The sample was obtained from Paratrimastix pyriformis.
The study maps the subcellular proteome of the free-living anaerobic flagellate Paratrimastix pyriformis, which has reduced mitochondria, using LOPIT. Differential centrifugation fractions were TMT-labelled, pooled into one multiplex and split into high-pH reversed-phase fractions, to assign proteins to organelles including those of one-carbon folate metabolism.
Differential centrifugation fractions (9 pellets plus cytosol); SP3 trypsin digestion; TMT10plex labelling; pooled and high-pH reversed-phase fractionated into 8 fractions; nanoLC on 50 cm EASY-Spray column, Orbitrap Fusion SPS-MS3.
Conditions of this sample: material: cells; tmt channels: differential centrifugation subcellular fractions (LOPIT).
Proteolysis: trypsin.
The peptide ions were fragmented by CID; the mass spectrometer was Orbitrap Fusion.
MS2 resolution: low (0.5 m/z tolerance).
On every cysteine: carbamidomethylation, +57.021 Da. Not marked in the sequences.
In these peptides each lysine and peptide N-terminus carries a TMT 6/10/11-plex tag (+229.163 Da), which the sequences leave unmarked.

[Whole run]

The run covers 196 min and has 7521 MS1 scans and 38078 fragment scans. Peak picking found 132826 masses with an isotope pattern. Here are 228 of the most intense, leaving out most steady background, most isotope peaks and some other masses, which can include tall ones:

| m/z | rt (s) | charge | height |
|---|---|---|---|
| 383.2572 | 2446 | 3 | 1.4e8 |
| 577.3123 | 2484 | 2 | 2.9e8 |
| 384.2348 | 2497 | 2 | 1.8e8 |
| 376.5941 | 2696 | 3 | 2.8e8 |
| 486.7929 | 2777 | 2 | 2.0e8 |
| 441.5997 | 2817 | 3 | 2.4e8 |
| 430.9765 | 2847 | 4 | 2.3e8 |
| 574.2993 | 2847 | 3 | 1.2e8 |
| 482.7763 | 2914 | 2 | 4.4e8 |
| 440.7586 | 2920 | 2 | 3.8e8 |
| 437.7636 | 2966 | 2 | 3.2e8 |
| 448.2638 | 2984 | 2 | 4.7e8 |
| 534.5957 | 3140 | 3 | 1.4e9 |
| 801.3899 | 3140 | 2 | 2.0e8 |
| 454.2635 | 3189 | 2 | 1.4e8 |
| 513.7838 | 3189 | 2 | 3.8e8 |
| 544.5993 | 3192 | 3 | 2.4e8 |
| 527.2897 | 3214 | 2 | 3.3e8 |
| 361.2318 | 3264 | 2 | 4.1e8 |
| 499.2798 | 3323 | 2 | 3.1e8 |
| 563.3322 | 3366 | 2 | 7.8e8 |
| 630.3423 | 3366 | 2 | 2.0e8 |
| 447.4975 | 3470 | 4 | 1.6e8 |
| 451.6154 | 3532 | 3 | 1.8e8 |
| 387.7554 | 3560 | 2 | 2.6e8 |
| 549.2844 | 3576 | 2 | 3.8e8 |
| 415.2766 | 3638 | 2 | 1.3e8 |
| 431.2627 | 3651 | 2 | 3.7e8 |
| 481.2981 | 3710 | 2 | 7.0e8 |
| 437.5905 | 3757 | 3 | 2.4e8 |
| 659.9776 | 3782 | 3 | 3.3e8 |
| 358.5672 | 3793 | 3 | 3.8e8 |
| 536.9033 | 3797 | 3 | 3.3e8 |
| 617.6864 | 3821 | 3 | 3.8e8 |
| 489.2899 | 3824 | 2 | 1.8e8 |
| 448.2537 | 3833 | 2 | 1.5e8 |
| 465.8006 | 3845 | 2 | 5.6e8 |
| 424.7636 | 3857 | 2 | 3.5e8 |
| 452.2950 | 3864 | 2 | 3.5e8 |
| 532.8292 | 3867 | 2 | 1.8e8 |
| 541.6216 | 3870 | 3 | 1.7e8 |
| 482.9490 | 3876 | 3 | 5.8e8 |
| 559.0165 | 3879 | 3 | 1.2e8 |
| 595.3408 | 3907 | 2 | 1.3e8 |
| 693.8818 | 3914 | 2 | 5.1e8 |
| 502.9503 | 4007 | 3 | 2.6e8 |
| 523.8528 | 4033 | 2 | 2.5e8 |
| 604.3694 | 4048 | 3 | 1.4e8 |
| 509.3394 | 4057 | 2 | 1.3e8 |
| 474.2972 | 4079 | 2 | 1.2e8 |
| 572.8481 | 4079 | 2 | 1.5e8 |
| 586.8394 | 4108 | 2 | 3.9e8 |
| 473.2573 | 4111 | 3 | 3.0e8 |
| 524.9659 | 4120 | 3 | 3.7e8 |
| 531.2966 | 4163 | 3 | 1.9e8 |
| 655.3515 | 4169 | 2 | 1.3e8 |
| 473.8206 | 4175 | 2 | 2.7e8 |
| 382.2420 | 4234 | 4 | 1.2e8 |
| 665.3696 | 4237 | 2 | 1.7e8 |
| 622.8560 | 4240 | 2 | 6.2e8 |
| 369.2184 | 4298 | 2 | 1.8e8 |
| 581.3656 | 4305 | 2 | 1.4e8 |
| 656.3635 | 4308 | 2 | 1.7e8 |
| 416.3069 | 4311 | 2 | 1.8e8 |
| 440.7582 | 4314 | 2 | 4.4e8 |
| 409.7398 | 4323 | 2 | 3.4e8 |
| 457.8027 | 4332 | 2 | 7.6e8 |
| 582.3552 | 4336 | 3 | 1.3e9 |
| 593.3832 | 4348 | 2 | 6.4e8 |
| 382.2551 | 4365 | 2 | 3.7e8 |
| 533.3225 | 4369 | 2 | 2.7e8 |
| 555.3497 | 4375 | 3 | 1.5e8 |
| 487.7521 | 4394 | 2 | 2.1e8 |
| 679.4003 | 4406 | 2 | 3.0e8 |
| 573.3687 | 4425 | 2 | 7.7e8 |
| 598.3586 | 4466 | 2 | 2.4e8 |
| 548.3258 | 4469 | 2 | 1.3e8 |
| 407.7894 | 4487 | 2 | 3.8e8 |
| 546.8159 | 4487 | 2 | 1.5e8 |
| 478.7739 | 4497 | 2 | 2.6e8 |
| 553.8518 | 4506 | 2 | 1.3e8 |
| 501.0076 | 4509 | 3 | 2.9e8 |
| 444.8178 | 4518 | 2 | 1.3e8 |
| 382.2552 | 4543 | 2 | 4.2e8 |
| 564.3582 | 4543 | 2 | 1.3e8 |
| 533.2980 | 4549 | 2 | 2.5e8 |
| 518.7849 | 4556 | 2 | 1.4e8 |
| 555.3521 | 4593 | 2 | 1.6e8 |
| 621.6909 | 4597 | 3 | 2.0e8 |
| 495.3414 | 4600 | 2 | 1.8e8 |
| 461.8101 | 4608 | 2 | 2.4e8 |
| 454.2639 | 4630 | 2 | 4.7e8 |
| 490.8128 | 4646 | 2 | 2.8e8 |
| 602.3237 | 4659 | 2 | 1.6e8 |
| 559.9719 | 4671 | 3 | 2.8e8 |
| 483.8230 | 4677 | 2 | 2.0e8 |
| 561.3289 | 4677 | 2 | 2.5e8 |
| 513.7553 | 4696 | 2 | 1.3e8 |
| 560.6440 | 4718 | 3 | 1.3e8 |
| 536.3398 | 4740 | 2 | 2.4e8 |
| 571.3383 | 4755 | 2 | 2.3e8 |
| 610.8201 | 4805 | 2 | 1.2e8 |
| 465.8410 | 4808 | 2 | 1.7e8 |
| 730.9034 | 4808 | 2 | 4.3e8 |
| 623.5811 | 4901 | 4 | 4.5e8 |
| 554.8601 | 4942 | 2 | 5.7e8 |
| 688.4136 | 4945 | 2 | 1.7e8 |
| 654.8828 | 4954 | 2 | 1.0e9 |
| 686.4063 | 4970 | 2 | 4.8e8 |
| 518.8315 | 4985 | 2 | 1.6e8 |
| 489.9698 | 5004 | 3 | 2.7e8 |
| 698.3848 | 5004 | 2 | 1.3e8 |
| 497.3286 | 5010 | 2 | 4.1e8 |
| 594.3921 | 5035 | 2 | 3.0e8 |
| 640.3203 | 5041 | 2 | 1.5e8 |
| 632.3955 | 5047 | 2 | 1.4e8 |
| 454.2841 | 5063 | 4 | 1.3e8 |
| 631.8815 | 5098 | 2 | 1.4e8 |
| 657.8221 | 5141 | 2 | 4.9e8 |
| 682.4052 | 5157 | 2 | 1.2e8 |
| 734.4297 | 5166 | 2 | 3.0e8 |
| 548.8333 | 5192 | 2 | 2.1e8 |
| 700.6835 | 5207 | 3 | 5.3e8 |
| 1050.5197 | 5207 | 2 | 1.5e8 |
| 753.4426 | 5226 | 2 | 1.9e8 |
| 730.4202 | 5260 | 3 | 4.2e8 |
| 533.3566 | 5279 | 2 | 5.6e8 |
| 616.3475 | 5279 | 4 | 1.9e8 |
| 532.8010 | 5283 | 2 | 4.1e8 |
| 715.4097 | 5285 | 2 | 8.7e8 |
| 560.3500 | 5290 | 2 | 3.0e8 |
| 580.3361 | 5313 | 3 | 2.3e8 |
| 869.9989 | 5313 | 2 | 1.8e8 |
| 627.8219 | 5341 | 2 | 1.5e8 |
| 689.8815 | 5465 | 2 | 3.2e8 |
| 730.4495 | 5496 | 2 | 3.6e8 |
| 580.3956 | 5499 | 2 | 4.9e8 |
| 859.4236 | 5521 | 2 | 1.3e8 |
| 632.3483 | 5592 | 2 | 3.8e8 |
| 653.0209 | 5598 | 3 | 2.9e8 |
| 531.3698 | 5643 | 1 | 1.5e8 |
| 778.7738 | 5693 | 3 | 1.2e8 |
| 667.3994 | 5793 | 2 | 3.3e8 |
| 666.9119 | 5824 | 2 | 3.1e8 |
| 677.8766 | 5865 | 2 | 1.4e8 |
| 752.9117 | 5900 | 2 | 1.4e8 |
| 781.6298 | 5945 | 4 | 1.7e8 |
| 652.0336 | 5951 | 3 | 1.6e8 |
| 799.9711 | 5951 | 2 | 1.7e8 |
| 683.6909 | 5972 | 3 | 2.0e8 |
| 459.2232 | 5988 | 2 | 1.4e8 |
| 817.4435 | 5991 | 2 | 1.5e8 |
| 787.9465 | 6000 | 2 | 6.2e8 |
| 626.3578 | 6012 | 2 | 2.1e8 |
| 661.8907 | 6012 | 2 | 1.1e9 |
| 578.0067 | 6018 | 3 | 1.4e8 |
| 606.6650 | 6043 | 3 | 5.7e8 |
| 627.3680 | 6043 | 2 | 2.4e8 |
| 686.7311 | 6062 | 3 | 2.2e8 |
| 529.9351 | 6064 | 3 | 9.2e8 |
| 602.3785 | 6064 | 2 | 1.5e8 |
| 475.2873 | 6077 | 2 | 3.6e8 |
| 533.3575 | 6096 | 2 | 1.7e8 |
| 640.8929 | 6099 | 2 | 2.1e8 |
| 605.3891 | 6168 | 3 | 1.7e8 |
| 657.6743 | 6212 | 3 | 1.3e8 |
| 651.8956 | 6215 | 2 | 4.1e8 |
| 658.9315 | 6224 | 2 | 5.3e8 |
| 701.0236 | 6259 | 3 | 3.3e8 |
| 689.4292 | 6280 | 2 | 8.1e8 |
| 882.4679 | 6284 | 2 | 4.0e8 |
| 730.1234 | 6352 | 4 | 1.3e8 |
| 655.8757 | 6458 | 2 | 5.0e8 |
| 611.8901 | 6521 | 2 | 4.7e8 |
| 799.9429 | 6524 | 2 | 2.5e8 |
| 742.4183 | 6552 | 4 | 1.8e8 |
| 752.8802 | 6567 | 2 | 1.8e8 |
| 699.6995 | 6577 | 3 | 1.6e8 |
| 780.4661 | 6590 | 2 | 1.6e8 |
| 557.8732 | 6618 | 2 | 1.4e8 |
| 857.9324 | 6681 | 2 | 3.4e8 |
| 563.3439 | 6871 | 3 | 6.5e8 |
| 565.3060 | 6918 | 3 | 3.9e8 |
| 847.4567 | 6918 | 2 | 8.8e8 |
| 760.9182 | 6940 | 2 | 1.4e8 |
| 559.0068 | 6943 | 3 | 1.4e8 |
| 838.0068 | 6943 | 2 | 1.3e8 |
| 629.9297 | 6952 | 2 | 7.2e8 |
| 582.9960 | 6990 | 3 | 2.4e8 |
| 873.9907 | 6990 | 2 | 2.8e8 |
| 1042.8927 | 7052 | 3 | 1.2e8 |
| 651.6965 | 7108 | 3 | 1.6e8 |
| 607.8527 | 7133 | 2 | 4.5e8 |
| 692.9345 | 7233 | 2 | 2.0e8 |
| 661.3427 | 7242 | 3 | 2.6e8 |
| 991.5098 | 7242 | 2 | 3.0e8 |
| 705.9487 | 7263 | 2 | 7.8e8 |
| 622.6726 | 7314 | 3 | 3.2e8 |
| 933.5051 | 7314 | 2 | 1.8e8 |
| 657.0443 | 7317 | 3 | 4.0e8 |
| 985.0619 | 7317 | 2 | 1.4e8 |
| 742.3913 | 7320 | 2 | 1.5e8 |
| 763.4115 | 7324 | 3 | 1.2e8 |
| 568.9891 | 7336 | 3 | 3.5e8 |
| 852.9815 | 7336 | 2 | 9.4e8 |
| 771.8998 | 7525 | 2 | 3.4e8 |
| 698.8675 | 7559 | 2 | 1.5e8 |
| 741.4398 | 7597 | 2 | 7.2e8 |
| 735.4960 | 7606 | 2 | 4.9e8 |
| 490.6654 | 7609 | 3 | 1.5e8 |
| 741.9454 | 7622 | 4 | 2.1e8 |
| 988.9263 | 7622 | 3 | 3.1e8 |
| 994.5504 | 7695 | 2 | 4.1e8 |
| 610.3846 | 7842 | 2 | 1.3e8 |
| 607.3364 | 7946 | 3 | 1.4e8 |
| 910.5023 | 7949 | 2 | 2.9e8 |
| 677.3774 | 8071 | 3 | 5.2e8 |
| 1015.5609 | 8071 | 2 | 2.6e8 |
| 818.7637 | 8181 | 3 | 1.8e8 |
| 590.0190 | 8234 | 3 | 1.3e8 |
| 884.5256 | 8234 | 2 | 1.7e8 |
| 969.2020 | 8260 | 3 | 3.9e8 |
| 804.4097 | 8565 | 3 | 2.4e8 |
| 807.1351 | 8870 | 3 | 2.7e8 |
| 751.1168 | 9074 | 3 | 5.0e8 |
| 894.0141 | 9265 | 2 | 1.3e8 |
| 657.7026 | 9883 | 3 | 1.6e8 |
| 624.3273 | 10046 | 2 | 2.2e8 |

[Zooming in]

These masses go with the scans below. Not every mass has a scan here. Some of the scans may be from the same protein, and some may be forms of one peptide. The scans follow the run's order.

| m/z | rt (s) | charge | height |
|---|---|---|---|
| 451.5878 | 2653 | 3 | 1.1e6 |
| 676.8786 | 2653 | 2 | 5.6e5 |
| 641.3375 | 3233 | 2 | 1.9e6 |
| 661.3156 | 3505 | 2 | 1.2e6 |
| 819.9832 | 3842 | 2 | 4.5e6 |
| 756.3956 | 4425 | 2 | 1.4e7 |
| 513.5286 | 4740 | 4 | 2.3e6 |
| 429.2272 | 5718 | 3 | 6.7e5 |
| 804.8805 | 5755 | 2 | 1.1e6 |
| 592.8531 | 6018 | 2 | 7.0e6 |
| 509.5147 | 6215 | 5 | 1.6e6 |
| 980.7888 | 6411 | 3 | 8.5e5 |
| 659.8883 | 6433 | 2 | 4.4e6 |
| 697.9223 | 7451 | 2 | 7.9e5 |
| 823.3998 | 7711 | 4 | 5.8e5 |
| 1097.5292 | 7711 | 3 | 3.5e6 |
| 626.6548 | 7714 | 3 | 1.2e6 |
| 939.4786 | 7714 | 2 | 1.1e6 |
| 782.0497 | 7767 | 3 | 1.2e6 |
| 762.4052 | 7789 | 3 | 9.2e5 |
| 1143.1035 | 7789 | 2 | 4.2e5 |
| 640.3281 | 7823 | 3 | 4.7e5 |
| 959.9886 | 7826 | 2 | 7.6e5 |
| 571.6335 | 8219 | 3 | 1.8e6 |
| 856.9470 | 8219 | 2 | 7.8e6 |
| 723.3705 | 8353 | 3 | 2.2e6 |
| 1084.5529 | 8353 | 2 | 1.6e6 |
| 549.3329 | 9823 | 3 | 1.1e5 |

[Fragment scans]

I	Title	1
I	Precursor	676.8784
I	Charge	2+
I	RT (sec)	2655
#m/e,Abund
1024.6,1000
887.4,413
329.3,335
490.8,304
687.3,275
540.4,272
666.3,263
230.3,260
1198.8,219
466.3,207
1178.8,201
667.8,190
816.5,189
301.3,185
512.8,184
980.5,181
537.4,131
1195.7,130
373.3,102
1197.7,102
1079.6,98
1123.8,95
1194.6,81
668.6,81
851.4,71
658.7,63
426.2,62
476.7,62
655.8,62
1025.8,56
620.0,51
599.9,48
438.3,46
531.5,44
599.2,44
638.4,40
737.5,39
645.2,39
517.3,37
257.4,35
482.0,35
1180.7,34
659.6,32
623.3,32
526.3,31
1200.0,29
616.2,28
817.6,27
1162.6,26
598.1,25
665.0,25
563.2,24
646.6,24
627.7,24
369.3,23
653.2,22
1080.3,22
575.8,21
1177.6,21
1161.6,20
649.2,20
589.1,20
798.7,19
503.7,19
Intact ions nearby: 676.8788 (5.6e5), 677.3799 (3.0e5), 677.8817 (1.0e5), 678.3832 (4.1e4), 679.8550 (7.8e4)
Best match: VHAEANEVVR, probability 99%
Peak assignments: 373.3 (y3 +VVR) | 616.2 (y5 +NE) | 687.3 (y6 +A) | 816.5 (y7 +E) | 887.4 (y8 +A) | 1024.6 (y9 +H) | 512.8 (y9 2+) | 329.3 (b1 +V) | 466.3 (b2 +H) | 537.4 (b3 +A) | 666.3 (b4 +E) | 737.5 (b5 +A) | 851.4 (b6 +N) | 980.5 (b7 +E) | 490.8 (b7 2+) | 1079.6 (b8 +V) | 540.4 (b8 2+) | 1178.8 (b9 +V) | 1161.6 (b9-NH3) | 301.3 (a1) | 438.3 (a2) | 638.4 (a4) | 667.8 (parent-H2O 2+) | 817.6 (y7 M+1) | 1025.8 (y9 M+1)

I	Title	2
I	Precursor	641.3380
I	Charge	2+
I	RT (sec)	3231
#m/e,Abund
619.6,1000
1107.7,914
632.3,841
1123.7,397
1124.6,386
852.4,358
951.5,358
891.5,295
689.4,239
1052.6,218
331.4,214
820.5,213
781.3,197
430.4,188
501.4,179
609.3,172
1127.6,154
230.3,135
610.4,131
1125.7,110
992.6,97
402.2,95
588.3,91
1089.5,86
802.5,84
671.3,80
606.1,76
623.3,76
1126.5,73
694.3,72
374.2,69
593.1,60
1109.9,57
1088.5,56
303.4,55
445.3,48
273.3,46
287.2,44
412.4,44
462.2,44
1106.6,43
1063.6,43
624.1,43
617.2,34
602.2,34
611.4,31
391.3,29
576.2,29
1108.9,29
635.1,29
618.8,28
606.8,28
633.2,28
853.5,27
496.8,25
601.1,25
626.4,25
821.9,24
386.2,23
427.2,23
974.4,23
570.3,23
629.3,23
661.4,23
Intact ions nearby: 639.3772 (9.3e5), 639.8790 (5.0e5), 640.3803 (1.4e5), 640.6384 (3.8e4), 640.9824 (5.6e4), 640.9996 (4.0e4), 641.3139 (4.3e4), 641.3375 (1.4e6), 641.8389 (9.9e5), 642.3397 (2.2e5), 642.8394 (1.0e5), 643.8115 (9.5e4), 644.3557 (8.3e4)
Best match: TVASTMATDR, probability 99%
Peak assignments: 391.3 (y3 +TDR) | 462.2 (y4 +A) | 694.3 (y6 +TM) | 781.3 (y7 +S) | 852.4 (y8 +A) | 951.5 (y9 +V) | 331.4 (b1 +T) | 430.4 (b2 +V) | 501.4 (b3 +A) | 588.3 (b4 +S) | 689.4 (b5 +T) | 820.5 (b6 +M) | 891.5 (b7 +A) | 992.6 (b8 +T) | 1107.7 (b9 +D) | 374.2 (y3-NH3) | 445.3 (y4-NH3) | 576.2 (y5-NH3) | 412.4 (b2-H2O) | 570.3 (b4-H2O) | 802.5 (b6-H2O) | 1089.5 (b9-H2O) | 303.4 (a1) | 632.3 (parent-H2O 2+) | 853.5 (y8 M+1)

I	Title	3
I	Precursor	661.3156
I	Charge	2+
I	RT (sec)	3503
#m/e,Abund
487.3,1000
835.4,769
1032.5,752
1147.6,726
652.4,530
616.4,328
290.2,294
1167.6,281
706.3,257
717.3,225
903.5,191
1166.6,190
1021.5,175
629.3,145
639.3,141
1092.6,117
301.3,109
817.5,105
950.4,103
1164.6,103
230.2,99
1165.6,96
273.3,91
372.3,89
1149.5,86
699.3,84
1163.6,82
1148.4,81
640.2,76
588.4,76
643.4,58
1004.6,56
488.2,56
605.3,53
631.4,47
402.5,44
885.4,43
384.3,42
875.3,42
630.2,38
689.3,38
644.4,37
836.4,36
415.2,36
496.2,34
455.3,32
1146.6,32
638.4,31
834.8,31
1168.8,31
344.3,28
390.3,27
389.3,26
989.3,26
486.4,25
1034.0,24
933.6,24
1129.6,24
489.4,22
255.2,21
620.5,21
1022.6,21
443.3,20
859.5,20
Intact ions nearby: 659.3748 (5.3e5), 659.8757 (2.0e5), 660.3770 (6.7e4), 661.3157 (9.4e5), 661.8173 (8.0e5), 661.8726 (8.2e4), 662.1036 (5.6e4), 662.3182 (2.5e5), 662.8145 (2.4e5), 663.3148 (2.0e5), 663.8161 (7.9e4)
Best match: AADETWEDR, probability 99%
Peak assignments: 290.2 (y2 +DR) | 605.3 (y4 +WE) | 706.3 (y5 +T) | 835.4 (y6 +E) | 950.4 (y7 +D) | 1021.5 (y8 +A) | 301.3 (b1 +A) | 372.3 (b2 +A) | 487.3 (b3 +D) | 616.4 (b4 +E) | 717.3 (b5 +T) | 903.5 (b6 +W) | 1032.5 (b7 +E) | 1147.6 (b8 +D) | 817.5 (y6-H2O) | 885.4 (b6-H2O) | 1129.6 (b8-H2O) | 273.3 (a1) | 344.3 (a2) | 652.4 (parent-H2O 2+) | 488.2 (b3 M+1) | 836.4 (y6 M+1) | 1022.6 (y8 M+1)

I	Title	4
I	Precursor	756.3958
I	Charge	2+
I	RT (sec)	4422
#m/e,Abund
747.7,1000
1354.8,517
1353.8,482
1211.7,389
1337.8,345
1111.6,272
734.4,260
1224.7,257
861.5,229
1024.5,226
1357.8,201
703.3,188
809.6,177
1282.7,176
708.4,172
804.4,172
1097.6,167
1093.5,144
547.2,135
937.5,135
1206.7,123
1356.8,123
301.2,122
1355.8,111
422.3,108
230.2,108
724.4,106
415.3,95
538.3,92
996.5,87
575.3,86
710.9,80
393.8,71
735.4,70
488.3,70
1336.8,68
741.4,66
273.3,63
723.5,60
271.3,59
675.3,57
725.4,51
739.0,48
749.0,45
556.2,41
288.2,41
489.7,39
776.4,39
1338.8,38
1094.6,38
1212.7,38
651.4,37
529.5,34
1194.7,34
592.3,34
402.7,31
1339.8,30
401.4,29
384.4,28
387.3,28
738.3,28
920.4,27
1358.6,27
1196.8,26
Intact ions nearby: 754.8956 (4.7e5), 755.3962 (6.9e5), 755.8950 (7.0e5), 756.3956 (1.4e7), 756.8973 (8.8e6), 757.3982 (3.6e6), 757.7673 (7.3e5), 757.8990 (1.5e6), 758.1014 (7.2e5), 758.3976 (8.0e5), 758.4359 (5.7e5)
Best match: ANCQTGYSILR, probability 99%
Peak assignments: 288.2 (y2 +LR) | 401.4 (y3 +I) | 488.3 (y4 +S) | 651.4 (y5 +Y) | 708.4 (y6 +G) | 809.6 (y7 +T) | 937.5 (y8 +Q) | 1097.6 (y9 +C) | 1211.7 (y10 +N) | 301.2 (b1 +A) | 415.3 (b2 +N) | 575.3 (b3 +C) | 703.3 (b4 +Q) | 804.4 (b5 +T) | 861.5 (b6 +G) | 1024.5 (b7 +Y) | 1111.6 (b8 +S) | 1224.7 (b9 +I) | 1337.8 (b10 +L) | 271.3 (y2-NH3) | 384.4 (y3-NH3) | 920.4 (y8-NH3) | 1194.7 (y10-NH3) | 1093.5 (b8-H2O) | 1206.7 (b9-H2O) | 273.3 (a1) | 387.3 (a2) | 547.2 (a3) | 675.3 (a4) | 776.4 (a5) | 996.5 (a7) | 747.7 (parent-H2O 2+) | 1212.7 (y10 M+1) | 1338.8 (b10 M+1)

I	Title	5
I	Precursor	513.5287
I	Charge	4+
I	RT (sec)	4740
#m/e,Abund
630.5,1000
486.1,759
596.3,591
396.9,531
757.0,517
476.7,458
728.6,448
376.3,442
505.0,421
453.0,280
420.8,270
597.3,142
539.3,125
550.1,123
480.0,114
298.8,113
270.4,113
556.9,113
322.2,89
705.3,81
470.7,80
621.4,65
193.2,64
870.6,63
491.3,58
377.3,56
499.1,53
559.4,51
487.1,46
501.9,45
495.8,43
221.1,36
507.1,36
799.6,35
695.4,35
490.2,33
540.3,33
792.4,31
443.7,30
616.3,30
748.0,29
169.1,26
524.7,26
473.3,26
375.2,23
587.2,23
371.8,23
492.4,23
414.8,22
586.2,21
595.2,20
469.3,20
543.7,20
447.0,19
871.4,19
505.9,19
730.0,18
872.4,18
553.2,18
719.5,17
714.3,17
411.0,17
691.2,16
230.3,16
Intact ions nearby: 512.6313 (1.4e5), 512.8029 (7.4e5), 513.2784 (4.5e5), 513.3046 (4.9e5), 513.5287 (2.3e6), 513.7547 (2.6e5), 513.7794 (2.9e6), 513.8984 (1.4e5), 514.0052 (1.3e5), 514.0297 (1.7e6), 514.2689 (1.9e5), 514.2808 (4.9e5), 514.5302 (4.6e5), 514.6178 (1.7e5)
Best match: YHTVNHMFPVGYK, probability 95%
Peak assignments: 376.3 (y1 +K) | 539.3 (y2 +Y) | 270.4 (y2 2+) | 596.3 (y3 +G) | 298.8 (y3 2+) | 695.4 (y4 +V) | 792.4 (y5 +P) | 396.9 (y5 2+) | 470.7 (y6 2+ +F) | 491.3 (b6 2+) | 556.9 (b7 2+ +M) | 630.5 (b8 2+ +F) | 420.8 (b8 3+) | 453.0 (b9 3+ +P) | 728.6 (b10 2+ +V) | 486.1 (b10 3+) | 757.0 (b11 2+ +G) | 505.0 (b11 3+) | 377.3 (y1 M+1) | 540.3 (y2 M+1) | 597.3 (y3 M+1)

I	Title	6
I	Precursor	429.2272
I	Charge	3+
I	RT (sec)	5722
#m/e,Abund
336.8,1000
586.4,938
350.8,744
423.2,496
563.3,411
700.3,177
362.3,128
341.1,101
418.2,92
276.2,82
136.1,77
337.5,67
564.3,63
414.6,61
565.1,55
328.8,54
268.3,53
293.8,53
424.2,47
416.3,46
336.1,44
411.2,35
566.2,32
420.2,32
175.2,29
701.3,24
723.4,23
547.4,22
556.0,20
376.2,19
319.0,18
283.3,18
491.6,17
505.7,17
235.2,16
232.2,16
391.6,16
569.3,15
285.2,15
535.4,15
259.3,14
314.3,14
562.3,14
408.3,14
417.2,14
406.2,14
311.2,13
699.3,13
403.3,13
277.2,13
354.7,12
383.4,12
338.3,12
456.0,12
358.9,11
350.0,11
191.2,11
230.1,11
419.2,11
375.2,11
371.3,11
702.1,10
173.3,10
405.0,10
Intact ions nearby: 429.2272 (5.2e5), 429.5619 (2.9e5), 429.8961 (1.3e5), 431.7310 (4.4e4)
Best match: WFHYFTR, probability 99%
Peak assignments: 175.2 (y1 +R) | 276.2 (y2 +T) | 423.2 (y3 +F) | 586.4 (y4 +Y) | 293.8 (y4 2+) | 723.4 (y5 +H) | 362.3 (y5 2+) | 416.3 (b1 +W) | 563.3 (b2 +F) | 700.3 (b3 +H) | 350.8 (b3 2+) | 547.4 (b6-H2O 2+) | 136.1 (imm. Y) | 417.2 (b1 M+1) | 424.2 (y3 M+1) | 564.3 (b2 M+1) | 701.3 (b3 M+1)

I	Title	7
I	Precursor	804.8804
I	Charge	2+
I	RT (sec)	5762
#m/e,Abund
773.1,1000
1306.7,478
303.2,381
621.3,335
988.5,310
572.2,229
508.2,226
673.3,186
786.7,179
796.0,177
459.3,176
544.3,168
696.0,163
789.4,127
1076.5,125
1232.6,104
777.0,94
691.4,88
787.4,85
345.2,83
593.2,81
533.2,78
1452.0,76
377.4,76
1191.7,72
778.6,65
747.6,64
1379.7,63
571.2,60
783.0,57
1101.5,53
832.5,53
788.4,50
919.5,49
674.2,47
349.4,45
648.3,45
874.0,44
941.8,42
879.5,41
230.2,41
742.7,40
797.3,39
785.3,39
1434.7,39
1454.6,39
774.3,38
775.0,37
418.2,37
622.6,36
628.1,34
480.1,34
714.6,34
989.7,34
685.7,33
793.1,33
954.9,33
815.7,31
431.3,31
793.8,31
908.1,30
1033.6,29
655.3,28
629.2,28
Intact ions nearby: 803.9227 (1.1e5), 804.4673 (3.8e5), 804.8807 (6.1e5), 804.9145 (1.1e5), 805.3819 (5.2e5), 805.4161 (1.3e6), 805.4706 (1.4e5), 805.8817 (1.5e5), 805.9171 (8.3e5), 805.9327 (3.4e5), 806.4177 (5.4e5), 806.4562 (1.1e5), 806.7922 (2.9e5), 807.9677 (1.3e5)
Best match: FMIPNEDDDQR, probability 99%
Peak assignments: 303.2 (y2 +QR) | 418.2 (y3 +D) | 533.2 (y4 +D) | 648.3 (y5 +D) | 988.5 (y8 +PNE) | 1101.5 (y9 +I) | 1232.6 (y10 +M) | 377.4 (b1 +F) | 508.2 (b2 +M) | 621.3 (b3 +I) | 832.5 (b5 +PN) | 1076.5 (b7 +ED) | 1191.7 (b8 +D) | 1306.7 (b9 +D) | 1434.7 (b10 +Q) | 349.4 (a1) | 593.2 (a3) | 796.0 (parent-H2O 2+) | 989.7 (y8 M+1)

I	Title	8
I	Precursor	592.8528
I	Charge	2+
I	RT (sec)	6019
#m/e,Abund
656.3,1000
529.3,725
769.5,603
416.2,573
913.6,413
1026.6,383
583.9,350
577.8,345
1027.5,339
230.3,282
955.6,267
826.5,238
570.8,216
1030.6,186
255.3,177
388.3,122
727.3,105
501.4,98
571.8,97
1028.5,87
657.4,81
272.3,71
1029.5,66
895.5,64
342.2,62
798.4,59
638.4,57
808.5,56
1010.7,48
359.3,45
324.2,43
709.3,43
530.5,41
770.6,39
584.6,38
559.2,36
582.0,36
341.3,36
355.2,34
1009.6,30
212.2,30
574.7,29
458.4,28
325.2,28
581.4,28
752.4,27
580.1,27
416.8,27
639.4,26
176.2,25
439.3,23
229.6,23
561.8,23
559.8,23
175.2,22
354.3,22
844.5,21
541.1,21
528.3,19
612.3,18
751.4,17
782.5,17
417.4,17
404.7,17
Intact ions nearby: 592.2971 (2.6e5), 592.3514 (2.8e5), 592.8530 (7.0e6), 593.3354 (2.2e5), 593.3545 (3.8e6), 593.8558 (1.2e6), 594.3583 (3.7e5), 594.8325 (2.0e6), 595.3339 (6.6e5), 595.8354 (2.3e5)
Best match: WLPTVSPR, probability 99%
Peak assignments: 175.2 (y1 +R) | 272.3 (y2 +P) | 359.3 (y3 +S) | 656.3 (y6 +PTV) | 769.5 (y7 +L) | 416.2 (b1 +W) | 529.3 (b2 +L) | 727.3 (b4 +PT) | 826.5 (b5 +V) | 913.6 (b6 +S) | 1010.7 (b7 +P) | 342.2 (y3-NH3) | 638.4 (y6-H2O) | 751.4 (y7-H2O) | 752.4 (y7-NH3) | 709.3 (b4-H2O) | 808.5 (b5-H2O) | 895.5 (b6-H2O) | 388.3 (a1) | 501.4 (a2) | 583.9 (parent-H2O 2+) | 530.5 (b2 M+1) | 657.4 (y6 M+1) | 770.6 (y7 M+1)

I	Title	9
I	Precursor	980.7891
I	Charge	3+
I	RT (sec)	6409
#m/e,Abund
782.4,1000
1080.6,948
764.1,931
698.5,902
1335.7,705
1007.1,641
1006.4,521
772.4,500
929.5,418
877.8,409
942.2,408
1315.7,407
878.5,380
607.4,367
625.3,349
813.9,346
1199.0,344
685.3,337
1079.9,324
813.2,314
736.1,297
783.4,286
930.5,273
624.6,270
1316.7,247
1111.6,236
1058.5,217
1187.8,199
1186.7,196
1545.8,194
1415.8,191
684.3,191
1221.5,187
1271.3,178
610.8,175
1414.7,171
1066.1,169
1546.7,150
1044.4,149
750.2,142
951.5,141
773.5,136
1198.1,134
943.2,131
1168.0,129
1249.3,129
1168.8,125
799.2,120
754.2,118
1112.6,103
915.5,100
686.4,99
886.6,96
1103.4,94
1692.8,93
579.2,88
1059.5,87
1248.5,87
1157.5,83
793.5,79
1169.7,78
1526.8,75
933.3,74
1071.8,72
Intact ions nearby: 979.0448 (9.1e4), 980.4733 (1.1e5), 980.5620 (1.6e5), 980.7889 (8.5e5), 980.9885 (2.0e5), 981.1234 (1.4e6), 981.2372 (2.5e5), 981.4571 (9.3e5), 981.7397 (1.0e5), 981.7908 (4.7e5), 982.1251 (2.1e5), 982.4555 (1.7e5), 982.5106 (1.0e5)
Best match: YVDESQCHFMVEQEFPGQVEPR, probability 99%
Peak assignments: 685.3 (y6) | 782.4 (y7 +P) | 929.5 (y8 +F) | 1058.5 (y9 +E) | 1186.7 (y10 +Q) | 1315.7 (y11 +E) | 1414.7 (y12 +V) | 1545.8 (y13 +M) | 1692.8 (y14 +F) | 915.5 (y15 2+ +H) | 610.8 (y15 3+) | 1103.4 (y18 2+ +SQC) | 607.4 (b3 +YVD) | 951.5 (b6 +ESQ) | 1111.6 (b7 +C) | 1248.5 (b8 +H) | 624.6 (b8 2+) | 698.5 (b9 2+ +F) | 1526.8 (b10 +M) | 764.1 (b10 2+) | 813.2 (b11 2+ +V) | 877.8 (b12 2+ +E) | 942.2 (b13 2+ +Q) | 1006.4 (b14 2+ +E) | 1079.9 (b15 2+ +F) | 1157.5 (b17 2+ +PG) | 1221.5 (b18 2+ +Q) | 1071.8 (b15-NH3 2+) | 579.2 (a3) | 686.4 (y6 M+1) | 783.4 (y7 M+1) | 930.5 (y8 M+1) | 1112.6 (b7 M+1) | 1316.7 (y11 M+1) | 1546.7 (y13 M+1)

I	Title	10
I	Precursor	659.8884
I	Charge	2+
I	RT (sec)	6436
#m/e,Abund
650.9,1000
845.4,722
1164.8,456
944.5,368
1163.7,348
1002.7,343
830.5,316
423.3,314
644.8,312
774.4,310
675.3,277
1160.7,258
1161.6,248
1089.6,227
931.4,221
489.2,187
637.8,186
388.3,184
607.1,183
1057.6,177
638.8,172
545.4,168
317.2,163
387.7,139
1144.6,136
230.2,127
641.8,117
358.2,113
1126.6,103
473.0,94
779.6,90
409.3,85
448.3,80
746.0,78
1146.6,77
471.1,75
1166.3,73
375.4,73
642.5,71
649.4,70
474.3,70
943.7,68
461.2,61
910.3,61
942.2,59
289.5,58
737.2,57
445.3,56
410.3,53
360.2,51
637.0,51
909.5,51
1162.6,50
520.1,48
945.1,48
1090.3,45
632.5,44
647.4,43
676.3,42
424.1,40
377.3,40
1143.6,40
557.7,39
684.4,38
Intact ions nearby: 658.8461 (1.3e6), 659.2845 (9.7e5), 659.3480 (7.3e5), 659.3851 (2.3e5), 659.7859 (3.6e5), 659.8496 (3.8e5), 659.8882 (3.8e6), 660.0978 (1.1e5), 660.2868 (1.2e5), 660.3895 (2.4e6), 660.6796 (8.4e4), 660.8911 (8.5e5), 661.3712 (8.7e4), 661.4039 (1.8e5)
Best match: SATWVAVLSR, probability 99%
Peak assignments: 375.4 (y3 +LSR) | 474.3 (y4 +V) | 545.4 (y5 +A) | 830.5 (y7 +WV) | 931.4 (y8 +T) | 1002.7 (y9 +A) | 317.2 (b1 +S) | 388.3 (b2 +A) | 489.2 (b3 +T) | 675.3 (b4 +W) | 774.4 (b5 +V) | 845.4 (b6 +A) | 944.5 (b7 +V) | 1057.6 (b8 +L) | 1144.6 (b9 +S) | 358.2 (y3-NH3) | 1126.6 (b9-H2O) | 360.2 (a2) | 461.2 (a3) | 647.4 (a4) | 650.9 (parent-H2O 2+) | 676.3 (b4 M+1)

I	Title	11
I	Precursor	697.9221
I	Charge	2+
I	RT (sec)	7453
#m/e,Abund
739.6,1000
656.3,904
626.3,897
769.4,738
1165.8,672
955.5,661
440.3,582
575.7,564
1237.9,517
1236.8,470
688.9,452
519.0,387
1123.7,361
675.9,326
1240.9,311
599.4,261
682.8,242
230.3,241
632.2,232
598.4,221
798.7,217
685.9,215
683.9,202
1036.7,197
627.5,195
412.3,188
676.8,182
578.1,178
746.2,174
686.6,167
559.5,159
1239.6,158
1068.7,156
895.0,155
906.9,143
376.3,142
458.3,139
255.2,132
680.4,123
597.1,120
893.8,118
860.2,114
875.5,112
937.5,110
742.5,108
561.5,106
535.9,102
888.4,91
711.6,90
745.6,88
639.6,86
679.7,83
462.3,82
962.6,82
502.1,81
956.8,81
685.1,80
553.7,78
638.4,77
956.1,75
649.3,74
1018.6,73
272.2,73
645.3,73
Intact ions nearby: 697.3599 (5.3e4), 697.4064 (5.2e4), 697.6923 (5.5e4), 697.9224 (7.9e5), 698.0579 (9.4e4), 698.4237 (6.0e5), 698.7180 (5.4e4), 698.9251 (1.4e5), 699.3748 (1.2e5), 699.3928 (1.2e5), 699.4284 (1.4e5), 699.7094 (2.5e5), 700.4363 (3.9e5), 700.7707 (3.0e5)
Against scan 8, the neutral mass is about 210.14 Da heavier. The peaks in common include scan 8's y2, y6 and y7. Shifted by that mass: scan 8's b1 to 626.3 (b3 here), b2 to 739.6 (b4 here), b5 to 1036.7 (b7 here), b6 to 1123.7 (b8 here).
Best match: PLWLPTVSPR, probability 99%
Peak assignments: 272.2 (y2 +PR) | 458.3 (y4 +VS) | 656.3 (y6 +PT) | 769.4 (y7 +L) | 955.5 (y8 +W) | 1068.7 (y9 +L) | 440.3 (b2 +PL) | 626.3 (b3 +W) | 739.6 (b4 +L) | 1036.7 (b7 +PTV) | 1123.7 (b8 +S) | 255.2 (y2-NH3) | 638.4 (y6-H2O) | 1018.6 (b7-H2O) | 412.3 (a2) | 598.4 (a3) | 711.6 (a4) | 937.5 (b6 or y8-H2O) | 688.9 (parent-H2O 2+) | 627.5 (b3 M+1)

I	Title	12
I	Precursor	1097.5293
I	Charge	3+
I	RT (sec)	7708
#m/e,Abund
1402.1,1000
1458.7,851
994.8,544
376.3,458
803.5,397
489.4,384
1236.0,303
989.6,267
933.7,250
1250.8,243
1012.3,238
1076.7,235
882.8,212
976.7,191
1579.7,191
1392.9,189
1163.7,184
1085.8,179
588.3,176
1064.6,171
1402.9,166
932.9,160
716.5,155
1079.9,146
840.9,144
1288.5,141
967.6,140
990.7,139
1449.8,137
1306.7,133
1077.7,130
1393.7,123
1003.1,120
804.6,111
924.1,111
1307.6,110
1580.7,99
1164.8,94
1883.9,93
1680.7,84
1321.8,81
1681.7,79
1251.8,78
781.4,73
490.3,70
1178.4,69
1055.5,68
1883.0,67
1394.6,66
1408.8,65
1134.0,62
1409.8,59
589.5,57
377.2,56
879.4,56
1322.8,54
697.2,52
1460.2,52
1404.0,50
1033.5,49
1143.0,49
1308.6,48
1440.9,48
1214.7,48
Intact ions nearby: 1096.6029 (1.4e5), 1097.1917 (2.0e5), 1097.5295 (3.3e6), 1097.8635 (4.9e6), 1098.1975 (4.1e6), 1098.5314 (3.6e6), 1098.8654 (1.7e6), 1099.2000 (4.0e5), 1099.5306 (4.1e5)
Best match: VTCECDPSQSWTTTSASSSWSQVLK, probability 99%
Peak assignments: 376.3 (y1 +K) | 489.4 (y2 +L) | 588.3 (y3 +V) | 716.5 (y4 +Q) | 803.5 (y5 +S) | 989.6 (y6 +W) | 1076.7 (y7 +S) | 1163.7 (y8 +S) | 1250.8 (y9 +S) | 1321.8 (y10 +A) | 1408.8 (y11 +S) | 879.4 (b5) | 1178.4 (b8 +DPS) | 1306.7 (b9 +Q) | 1579.7 (b11 +SW) | 1680.7 (b12 +T) | 840.9 (b12 2+) | 1883.0 (b14 +TT) | 1064.6 (b17 2+ +SAS) | 1402.1 (b23 2+) | 932.9 (b14-H2O 2+) | 976.7 (b15-H2O 2+) | 1055.5 (b17-H2O 2+) | 1236.0 (b20-H2O 2+) | 1392.9 (b23-H2O 2+) | 1288.5 (b9-H2O or b21 2+) | 377.2 (y1 M+1) | 490.3 (y2 M+1) | 589.5 (y3 M+1) | 804.6 (y5 M+1) | 990.7 (y6 M+1) | 1077.7 (y7 M+1) | 1164.8 (y8 M+1) | 1251.8 (y9 M+1) | 1307.6 (b9 M+1) | 1322.8 (y10 M+1) | 1409.8 (y11 M+1) | 1580.7 (b11 M+1) | 1681.7 (b12 M+1) | 1883.9 (b14 M+1)

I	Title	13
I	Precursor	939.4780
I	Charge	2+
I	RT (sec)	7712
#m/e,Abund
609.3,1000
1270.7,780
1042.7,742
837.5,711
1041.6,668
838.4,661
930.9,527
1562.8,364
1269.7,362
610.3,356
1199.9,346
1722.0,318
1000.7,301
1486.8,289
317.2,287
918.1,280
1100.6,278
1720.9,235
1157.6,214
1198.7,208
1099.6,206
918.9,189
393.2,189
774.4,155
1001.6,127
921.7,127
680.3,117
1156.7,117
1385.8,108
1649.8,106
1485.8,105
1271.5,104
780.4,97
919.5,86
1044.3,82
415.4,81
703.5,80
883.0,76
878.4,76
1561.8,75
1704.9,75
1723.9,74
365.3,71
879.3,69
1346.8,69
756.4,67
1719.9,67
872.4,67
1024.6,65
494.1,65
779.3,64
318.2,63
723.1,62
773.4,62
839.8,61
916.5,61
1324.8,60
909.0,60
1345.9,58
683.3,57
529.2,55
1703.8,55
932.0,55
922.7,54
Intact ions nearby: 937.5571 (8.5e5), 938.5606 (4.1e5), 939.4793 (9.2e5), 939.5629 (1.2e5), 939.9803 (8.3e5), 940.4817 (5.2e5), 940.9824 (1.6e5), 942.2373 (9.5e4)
Best match: YTDIDYVVFTDAAR, probability 99%
Peak assignments: 317.2 (y3 +AAR) | 680.3 (y6 +FTD) | 779.3 (y7 +V) | 878.4 (y8 +V) | 1041.6 (y9 +Y) | 1156.7 (y10 +D) | 1269.7 (y11 +I) | 1485.8 (y13 +TD) | 393.2 (b1 +Y) | 609.3 (b3 +TD) | 837.5 (b5 +ID) | 1000.7 (b6 +Y) | 1099.6 (b7 +V) | 1198.7 (b8 +V) | 1345.9 (b9 +F) | 1561.8 (b11 +TD) | 1703.8 (b13 +AA) | 1024.6 (y9-NH3) | 365.3 (a1) | 930.9 (parent-H2O 2+) | 610.3 (b3 M+1) | 1001.6 (b6 M+1)

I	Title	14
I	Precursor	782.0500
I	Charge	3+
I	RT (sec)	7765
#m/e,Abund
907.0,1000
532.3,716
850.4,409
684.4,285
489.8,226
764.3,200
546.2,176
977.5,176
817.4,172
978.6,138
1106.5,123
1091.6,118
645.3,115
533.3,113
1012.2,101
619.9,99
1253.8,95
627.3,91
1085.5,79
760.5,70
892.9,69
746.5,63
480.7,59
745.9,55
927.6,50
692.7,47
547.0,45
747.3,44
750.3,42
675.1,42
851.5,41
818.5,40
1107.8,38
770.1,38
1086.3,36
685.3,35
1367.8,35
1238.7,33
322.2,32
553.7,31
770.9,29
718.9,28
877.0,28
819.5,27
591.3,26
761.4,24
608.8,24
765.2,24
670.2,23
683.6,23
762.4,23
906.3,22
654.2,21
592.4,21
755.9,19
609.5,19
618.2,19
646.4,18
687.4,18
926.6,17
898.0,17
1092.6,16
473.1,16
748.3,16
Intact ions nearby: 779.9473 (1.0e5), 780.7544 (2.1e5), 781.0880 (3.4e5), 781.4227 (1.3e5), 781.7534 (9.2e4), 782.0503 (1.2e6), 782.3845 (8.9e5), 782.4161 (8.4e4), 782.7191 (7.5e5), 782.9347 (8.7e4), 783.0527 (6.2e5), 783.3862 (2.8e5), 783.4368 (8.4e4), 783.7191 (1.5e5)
Best match: HMYTSEIFECGDLPLFR, probability 99%
Peak assignments: 322.2 (y2 +FR) | 532.3 (y4 +PL) | 645.3 (y5 +L) | 760.5 (y6 +D) | 817.4 (y7 +G) | 977.5 (y8 +C) | 1106.5 (y9 +E) | 553.7 (y9 2+) | 1253.8 (y10 +F) | 627.3 (y10 2+) | 1091.6 (b7) | 546.2 (b7 2+) | 1238.7 (b8 +F) | 619.9 (b8 2+) | 1367.8 (b9 +E) | 764.3 (b10 2+ +C) | 850.4 (b12 2+ +GD) | 907.0 (b13 2+ +L) | 1012.2 (b15 2+ +PL) | 1085.5 (b16 2+ +F) | 533.3 (y4 M+1) | 646.4 (y5 M+1) | 761.4 (y6 M+1) | 818.5 (y7 M+1) | 978.6 (y8 M+1) | 1092.6 (b7 M+1)

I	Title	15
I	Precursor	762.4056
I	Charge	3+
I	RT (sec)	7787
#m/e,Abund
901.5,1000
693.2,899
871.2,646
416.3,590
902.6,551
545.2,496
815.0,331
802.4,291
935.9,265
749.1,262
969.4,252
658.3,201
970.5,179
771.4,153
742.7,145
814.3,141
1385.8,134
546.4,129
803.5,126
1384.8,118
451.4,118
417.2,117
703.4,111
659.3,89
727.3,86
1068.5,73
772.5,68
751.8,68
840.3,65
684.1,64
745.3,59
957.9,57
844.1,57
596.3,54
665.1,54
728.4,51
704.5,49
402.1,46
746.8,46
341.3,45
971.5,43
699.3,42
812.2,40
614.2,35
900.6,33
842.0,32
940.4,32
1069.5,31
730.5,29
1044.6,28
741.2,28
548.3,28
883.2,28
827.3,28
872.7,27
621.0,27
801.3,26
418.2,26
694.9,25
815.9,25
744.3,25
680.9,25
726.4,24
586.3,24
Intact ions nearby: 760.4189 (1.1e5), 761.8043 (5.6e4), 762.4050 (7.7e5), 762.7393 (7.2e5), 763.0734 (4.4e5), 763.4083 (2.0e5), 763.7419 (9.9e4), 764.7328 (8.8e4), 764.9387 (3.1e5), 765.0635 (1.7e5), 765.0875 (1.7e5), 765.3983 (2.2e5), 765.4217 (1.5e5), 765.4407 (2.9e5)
Best match: SESGLVVPQDSWLIEPGSR, probability 99%
Peak assignments: 416.3 (y4) | 545.2 (y5 +E) | 658.3 (y6 +I) | 771.4 (y7 +L) | 1044.6 (y9 +SW) | 1384.8 (y12 +PQD) | 693.2 (y12 2+) | 742.7 (y13 2+ +V) | 703.4 (b5) | 802.4 (b6 +V) | 901.5 (b7 +V) | 451.4 (b7 2+) | 665.1 (b11 2+) | 814.3 (b13 2+ +WL) | 871.2 (b14 2+ +I) | 935.9 (b15 2+ +E) | 749.1 (b12-H2O 2+) | 417.2 (y4 M+1) | 546.4 (y5 M+1) | 659.3 (y6 M+1) | 704.5 (b5 M+1) | 772.5 (y7 M+1) | 803.5 (b6 M+1) | 902.6 (b7 M+1)

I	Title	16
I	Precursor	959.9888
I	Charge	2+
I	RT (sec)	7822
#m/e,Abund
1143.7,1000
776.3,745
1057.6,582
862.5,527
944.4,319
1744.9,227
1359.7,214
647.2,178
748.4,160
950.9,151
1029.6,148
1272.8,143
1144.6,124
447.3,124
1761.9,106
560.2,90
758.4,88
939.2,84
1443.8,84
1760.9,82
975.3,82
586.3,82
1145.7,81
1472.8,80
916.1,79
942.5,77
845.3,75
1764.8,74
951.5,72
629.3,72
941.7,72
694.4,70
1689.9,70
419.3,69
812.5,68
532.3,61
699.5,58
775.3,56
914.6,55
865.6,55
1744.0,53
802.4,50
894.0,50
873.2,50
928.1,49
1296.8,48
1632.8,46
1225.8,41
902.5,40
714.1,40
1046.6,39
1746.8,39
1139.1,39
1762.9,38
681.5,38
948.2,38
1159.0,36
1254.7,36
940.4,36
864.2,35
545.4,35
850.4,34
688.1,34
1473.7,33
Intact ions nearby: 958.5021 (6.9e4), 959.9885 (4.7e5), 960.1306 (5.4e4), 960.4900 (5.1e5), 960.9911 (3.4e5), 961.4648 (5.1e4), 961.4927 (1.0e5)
Best match: GCLSEPALPAAFWDR, probability 99%
Peak assignments: 694.4 (y5) | 862.5 (y7 +PA) | 975.3 (y8 +L) | 1046.6 (y9 +A) | 1143.7 (y10 +P) | 1272.8 (y11 +E) | 1359.7 (y12 +S) | 1472.8 (y13 +L) | 1632.8 (y14 +C) | 447.3 (b2 +GC) | 560.2 (b3 +L) | 647.2 (b4 +S) | 776.3 (b5 +E) | 944.4 (b7 +PA) | 1057.6 (b8 +L) | 1225.8 (b10 +PA) | 1296.8 (b11 +A) | 1443.8 (b12 +F) | 1744.9 (b14 +WD) | 1254.7 (y11-H2O) | 629.3 (b4-H2O) | 758.4 (b5-H2O) | 419.3 (a2) | 532.3 (a3) | 748.4 (a5 or y6-NH3) | 1029.6 (y9-NH3 or a8) | 950.9 (parent-H2O 2+) | 1144.6 (y10 M+1) | 1473.7 (y13 M+1)

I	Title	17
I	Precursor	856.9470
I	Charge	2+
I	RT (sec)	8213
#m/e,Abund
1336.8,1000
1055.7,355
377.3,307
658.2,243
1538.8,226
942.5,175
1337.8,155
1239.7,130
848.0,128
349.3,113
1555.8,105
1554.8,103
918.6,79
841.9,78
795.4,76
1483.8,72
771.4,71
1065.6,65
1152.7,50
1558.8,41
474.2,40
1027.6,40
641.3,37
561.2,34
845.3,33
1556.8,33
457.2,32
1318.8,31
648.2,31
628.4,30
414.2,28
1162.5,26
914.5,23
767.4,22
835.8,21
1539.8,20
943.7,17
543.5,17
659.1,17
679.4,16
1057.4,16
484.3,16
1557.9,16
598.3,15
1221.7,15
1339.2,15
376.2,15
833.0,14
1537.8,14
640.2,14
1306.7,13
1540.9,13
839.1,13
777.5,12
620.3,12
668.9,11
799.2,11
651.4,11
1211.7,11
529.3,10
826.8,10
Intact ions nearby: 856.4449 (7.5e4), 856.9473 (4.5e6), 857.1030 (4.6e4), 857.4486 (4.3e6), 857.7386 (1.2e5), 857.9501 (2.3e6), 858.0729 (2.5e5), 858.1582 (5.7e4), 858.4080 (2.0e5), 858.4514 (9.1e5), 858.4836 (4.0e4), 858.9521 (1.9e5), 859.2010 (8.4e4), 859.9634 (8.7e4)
Best match: FPSSFFLPSPSDR, probability 99%
Peak assignments: 658.2 (y6) | 771.4 (y7 +L) | 918.6 (y8 +F) | 1065.6 (y9 +F) | 648.2 (b4) | 795.4 (b5 +F) | 942.5 (b6 +F) | 1055.7 (b7 +L) | 1538.8 (b12) | 457.2 (y4-NH3) | 641.3 (y6-NH3) | 349.3 (a1) | 767.4 (a5) | 914.5 (a6) | 1027.6 (a7) | 377.3 (y3 or b1) | 1239.7 (y11 or b9) | 1336.8 (y12 or b10) | 848.0 (parent-H2O 2+) | 659.1 (y6 M+1) | 1539.8 (b12 M+1)

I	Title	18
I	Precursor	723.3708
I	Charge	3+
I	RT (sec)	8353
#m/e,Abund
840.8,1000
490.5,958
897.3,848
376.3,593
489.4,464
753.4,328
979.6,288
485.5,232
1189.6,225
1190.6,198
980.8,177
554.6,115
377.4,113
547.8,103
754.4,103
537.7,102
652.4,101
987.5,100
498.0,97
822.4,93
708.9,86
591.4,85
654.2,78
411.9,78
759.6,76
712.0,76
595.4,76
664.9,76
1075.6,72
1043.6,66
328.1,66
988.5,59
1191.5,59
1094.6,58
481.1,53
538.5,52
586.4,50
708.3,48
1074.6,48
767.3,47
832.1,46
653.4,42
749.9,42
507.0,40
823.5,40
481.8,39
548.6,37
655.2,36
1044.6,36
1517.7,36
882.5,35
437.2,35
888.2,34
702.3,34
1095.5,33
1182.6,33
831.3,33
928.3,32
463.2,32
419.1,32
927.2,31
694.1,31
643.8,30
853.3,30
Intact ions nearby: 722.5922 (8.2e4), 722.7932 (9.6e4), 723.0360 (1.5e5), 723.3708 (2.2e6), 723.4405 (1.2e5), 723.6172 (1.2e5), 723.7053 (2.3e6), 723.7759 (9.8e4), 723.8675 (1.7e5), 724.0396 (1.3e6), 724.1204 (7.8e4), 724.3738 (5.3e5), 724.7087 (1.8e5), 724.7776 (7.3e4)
Best match: GYGFVSFSDPDDYLK, probability 99%
Peak assignments: 376.3 (y1 +K) | 489.4 (y2 +L) | 652.4 (y3 +Y) | 767.3 (y4 +D) | 882.5 (y5 +D) | 979.6 (y6 +P) | 490.5 (y6 2+) | 1094.6 (y7 +D) | 547.8 (y7 2+) | 591.4 (y8 2+ +S) | 664.9 (y9 2+ +F) | 708.3 (y10 2+ +S) | 654.2 (b4) | 753.4 (b5 +V) | 987.5 (b7 +SF) | 1074.6 (b8 +S) | 537.7 (b8 2+) | 1189.6 (b9 +D) | 595.4 (b9 2+) | 643.8 (b10 2+ +P) | 840.8 (b13 2+ +DDY) | 897.3 (b14 2+ +L) | 485.5 (b7-H2O 2+) | 586.4 (b9-H2O 2+) | 822.4 (b6-H2O or y12-H2O 2+) | 377.4 (y1 M+1) | 653.4 (y3 M+1) | 655.2 (b4 M+1) | 754.4 (b5 M+1) | 980.8 (y6 M+1) | 988.5 (b7 M+1) | 1095.5 (y7 M+1) | 1190.6 (b9 M+1)

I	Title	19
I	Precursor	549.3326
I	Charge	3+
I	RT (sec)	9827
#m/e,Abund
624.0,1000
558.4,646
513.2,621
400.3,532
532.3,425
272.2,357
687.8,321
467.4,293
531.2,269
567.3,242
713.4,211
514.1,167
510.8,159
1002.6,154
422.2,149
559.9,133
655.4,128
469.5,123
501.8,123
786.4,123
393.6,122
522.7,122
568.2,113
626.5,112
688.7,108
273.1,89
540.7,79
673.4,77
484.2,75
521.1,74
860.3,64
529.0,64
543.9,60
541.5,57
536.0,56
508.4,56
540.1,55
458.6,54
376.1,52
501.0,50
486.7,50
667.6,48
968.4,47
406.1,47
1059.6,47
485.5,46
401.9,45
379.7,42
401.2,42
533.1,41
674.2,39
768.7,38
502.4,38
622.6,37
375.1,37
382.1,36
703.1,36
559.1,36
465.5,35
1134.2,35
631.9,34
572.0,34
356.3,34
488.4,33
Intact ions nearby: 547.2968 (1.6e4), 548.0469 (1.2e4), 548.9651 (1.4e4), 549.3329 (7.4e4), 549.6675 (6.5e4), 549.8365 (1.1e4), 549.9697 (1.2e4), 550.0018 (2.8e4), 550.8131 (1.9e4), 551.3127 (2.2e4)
Best match: AALTSIFSLLQPR, probability 99%
Peak assignments: 272.2 (y2 +PR) | 400.3 (y3 +Q) | 513.2 (y4 +L) | 626.5 (y5 +L) | 713.4 (y6 +S) | 531.2 (y9 2+ +SIF) | 485.5 (b3 +AAL) | 786.4 (b6 +TSI) | 393.6 (b6 2+) | 510.8 (b8 2+ +FS) | 567.3 (b9 2+ +L) | 624.0 (b10 2+ +L) | 687.8 (b11 2+ +Q) | 655.4 (b5-H2O) | 1002.6 (b8-H2O) | 501.8 (b8-H2O 2+) | 467.4 (b7 2+ or b3-H2O) | 558.4 (b9-H2O 2+ or a4) | 401.2 (y3 M+1) | 514.1 (y4 M+1)

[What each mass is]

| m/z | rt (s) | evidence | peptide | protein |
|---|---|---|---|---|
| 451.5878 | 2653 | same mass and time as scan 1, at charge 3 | VHAEANEVVR | Interferon-related developmental regulator N-terminal domain-containing protein (A0ABQ8UL64) |
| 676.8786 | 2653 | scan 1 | VHAEANEVVR | Interferon-related developmental regulator N-terminal domain-containing protein (A0ABQ8UL64) |
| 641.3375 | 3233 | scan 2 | TVASTMATDR | Mannosyltransferase (A0ABQ8UB77) |
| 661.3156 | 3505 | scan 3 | AADETWEDR | RNA-binding protein 42 (A0ABQ8UV97) |
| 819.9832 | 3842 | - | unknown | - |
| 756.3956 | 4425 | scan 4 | ANCQTGYSILR | Mannosyltransferase (A0ABQ8UB77) |
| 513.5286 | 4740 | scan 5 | YHTVNHMFPVGYK | FYR N-terminal domain-containing protein (A0ABQ8U5L4) |
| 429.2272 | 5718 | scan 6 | WFHYFTR | Interferon-related developmental regulator N-terminal domain-containing protein (A0ABQ8UL64) |
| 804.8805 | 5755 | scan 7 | FMIPNEDDDQR | GPI mannosyltransferase I (A0ABQ8UMK2) |
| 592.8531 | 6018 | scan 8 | WLPTVSPR | Mannosyltransferase (A0ABQ8UB77) |
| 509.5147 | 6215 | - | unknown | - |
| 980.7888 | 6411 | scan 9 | YVDESQCHFMVEQEFPGQVEPR | Mannosyltransferase (A0ABQ8UB77) |
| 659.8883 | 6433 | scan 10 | SATWVAVLSR | Interferon-related developmental regulator N-terminal domain-containing protein (A0ABQ8UL64) |
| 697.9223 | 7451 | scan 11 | PLWLPTVSPR | Mannosyltransferase (A0ABQ8UB77) |
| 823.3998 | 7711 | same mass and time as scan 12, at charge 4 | VTCECDPSQSWTTTSASSSWSQVLK | FYR N-terminal domain-containing protein (A0ABQ8U5L4) |
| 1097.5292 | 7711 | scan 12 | VTCECDPSQSWTTTSASSSWSQVLK | FYR N-terminal domain-containing protein (A0ABQ8U5L4) |
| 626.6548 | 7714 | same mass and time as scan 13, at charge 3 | YTDIDYVVFTDAAR | GPI mannosyltransferase I (A0ABQ8UMK2) |
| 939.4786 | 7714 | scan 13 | YTDIDYVVFTDAAR | GPI mannosyltransferase I (A0ABQ8UMK2) |
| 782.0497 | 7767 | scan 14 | HMYTSEIFECGDLPLFR | FYR N-terminal domain-containing protein (A0ABQ8U5L4) |
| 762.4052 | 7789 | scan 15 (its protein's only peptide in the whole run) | SESGLVVPQDSWLIEPGSR | Uncharacterized protein (A0ABQ8UH39) (rests on one peptide) |
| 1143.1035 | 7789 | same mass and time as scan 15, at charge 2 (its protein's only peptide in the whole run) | SESGLVVPQDSWLIEPGSR | Uncharacterized protein (A0ABQ8UH39) (rests on one peptide) |
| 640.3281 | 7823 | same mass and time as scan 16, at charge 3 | GCLSEPALPAAFWDR | GPI mannosyltransferase I (A0ABQ8UMK2) |
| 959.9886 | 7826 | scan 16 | GCLSEPALPAAFWDR | GPI mannosyltransferase I (A0ABQ8UMK2) |
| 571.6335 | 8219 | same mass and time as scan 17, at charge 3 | FPSSFFLPSPSDR | Mannosyltransferase (A0ABQ8UB77) |
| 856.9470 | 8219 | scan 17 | FPSSFFLPSPSDR | Mannosyltransferase (A0ABQ8UB77) |
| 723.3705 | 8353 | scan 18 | GYGFVSFSDPDDYLK | RNA-binding protein 42 (A0ABQ8UV97) |
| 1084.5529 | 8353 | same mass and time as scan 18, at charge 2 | GYGFVSFSDPDDYLK | RNA-binding protein 42 (A0ABQ8UV97) |
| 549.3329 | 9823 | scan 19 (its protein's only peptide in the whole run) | AALTSIFSLLQPR | Uncharacterized protein (A0ABQ8UQ27) (rests on one peptide) |

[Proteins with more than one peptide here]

- Scans 1, 6 and 10: 3 peptides of Interferon-related developmental regulator N-terminal domain-containing protein (PAPYR_4006, A0ABQ8UL64). These scans cover residues 95-104, 218-224 and 378-387 of its 446 residues.
- Scans 2, 4, 8, 9, 11 and 17: 6 peptides of Mannosyltransferase (PAPYR_8194, A0ABQ8UB77). These scans cover residues 351-360, 488-500, 541-562 and 589-609 of its 641 residues.
- Scans 3 and 18: 2 peptides of RNA-binding protein 42 (PAPYR_1178, A0ABQ8UV97). These scans cover residues 98-106 and 158-172 of its 210 residues.
- Scans 5, 12 and 14: 3 peptides of FYR N-terminal domain-containing protein (PAPYR_10610, A0ABQ8U5L4). These scans cover residues 159-171 and 186-227 of its 283 residues.
- Scans 7, 13 and 16: 3 peptides of GPI mannosyltransferase I (PAPYR_3436, A0ABQ8UMK2). These scans cover residues 56-66, 188-202 and 1362-1375 of its 1725 residues.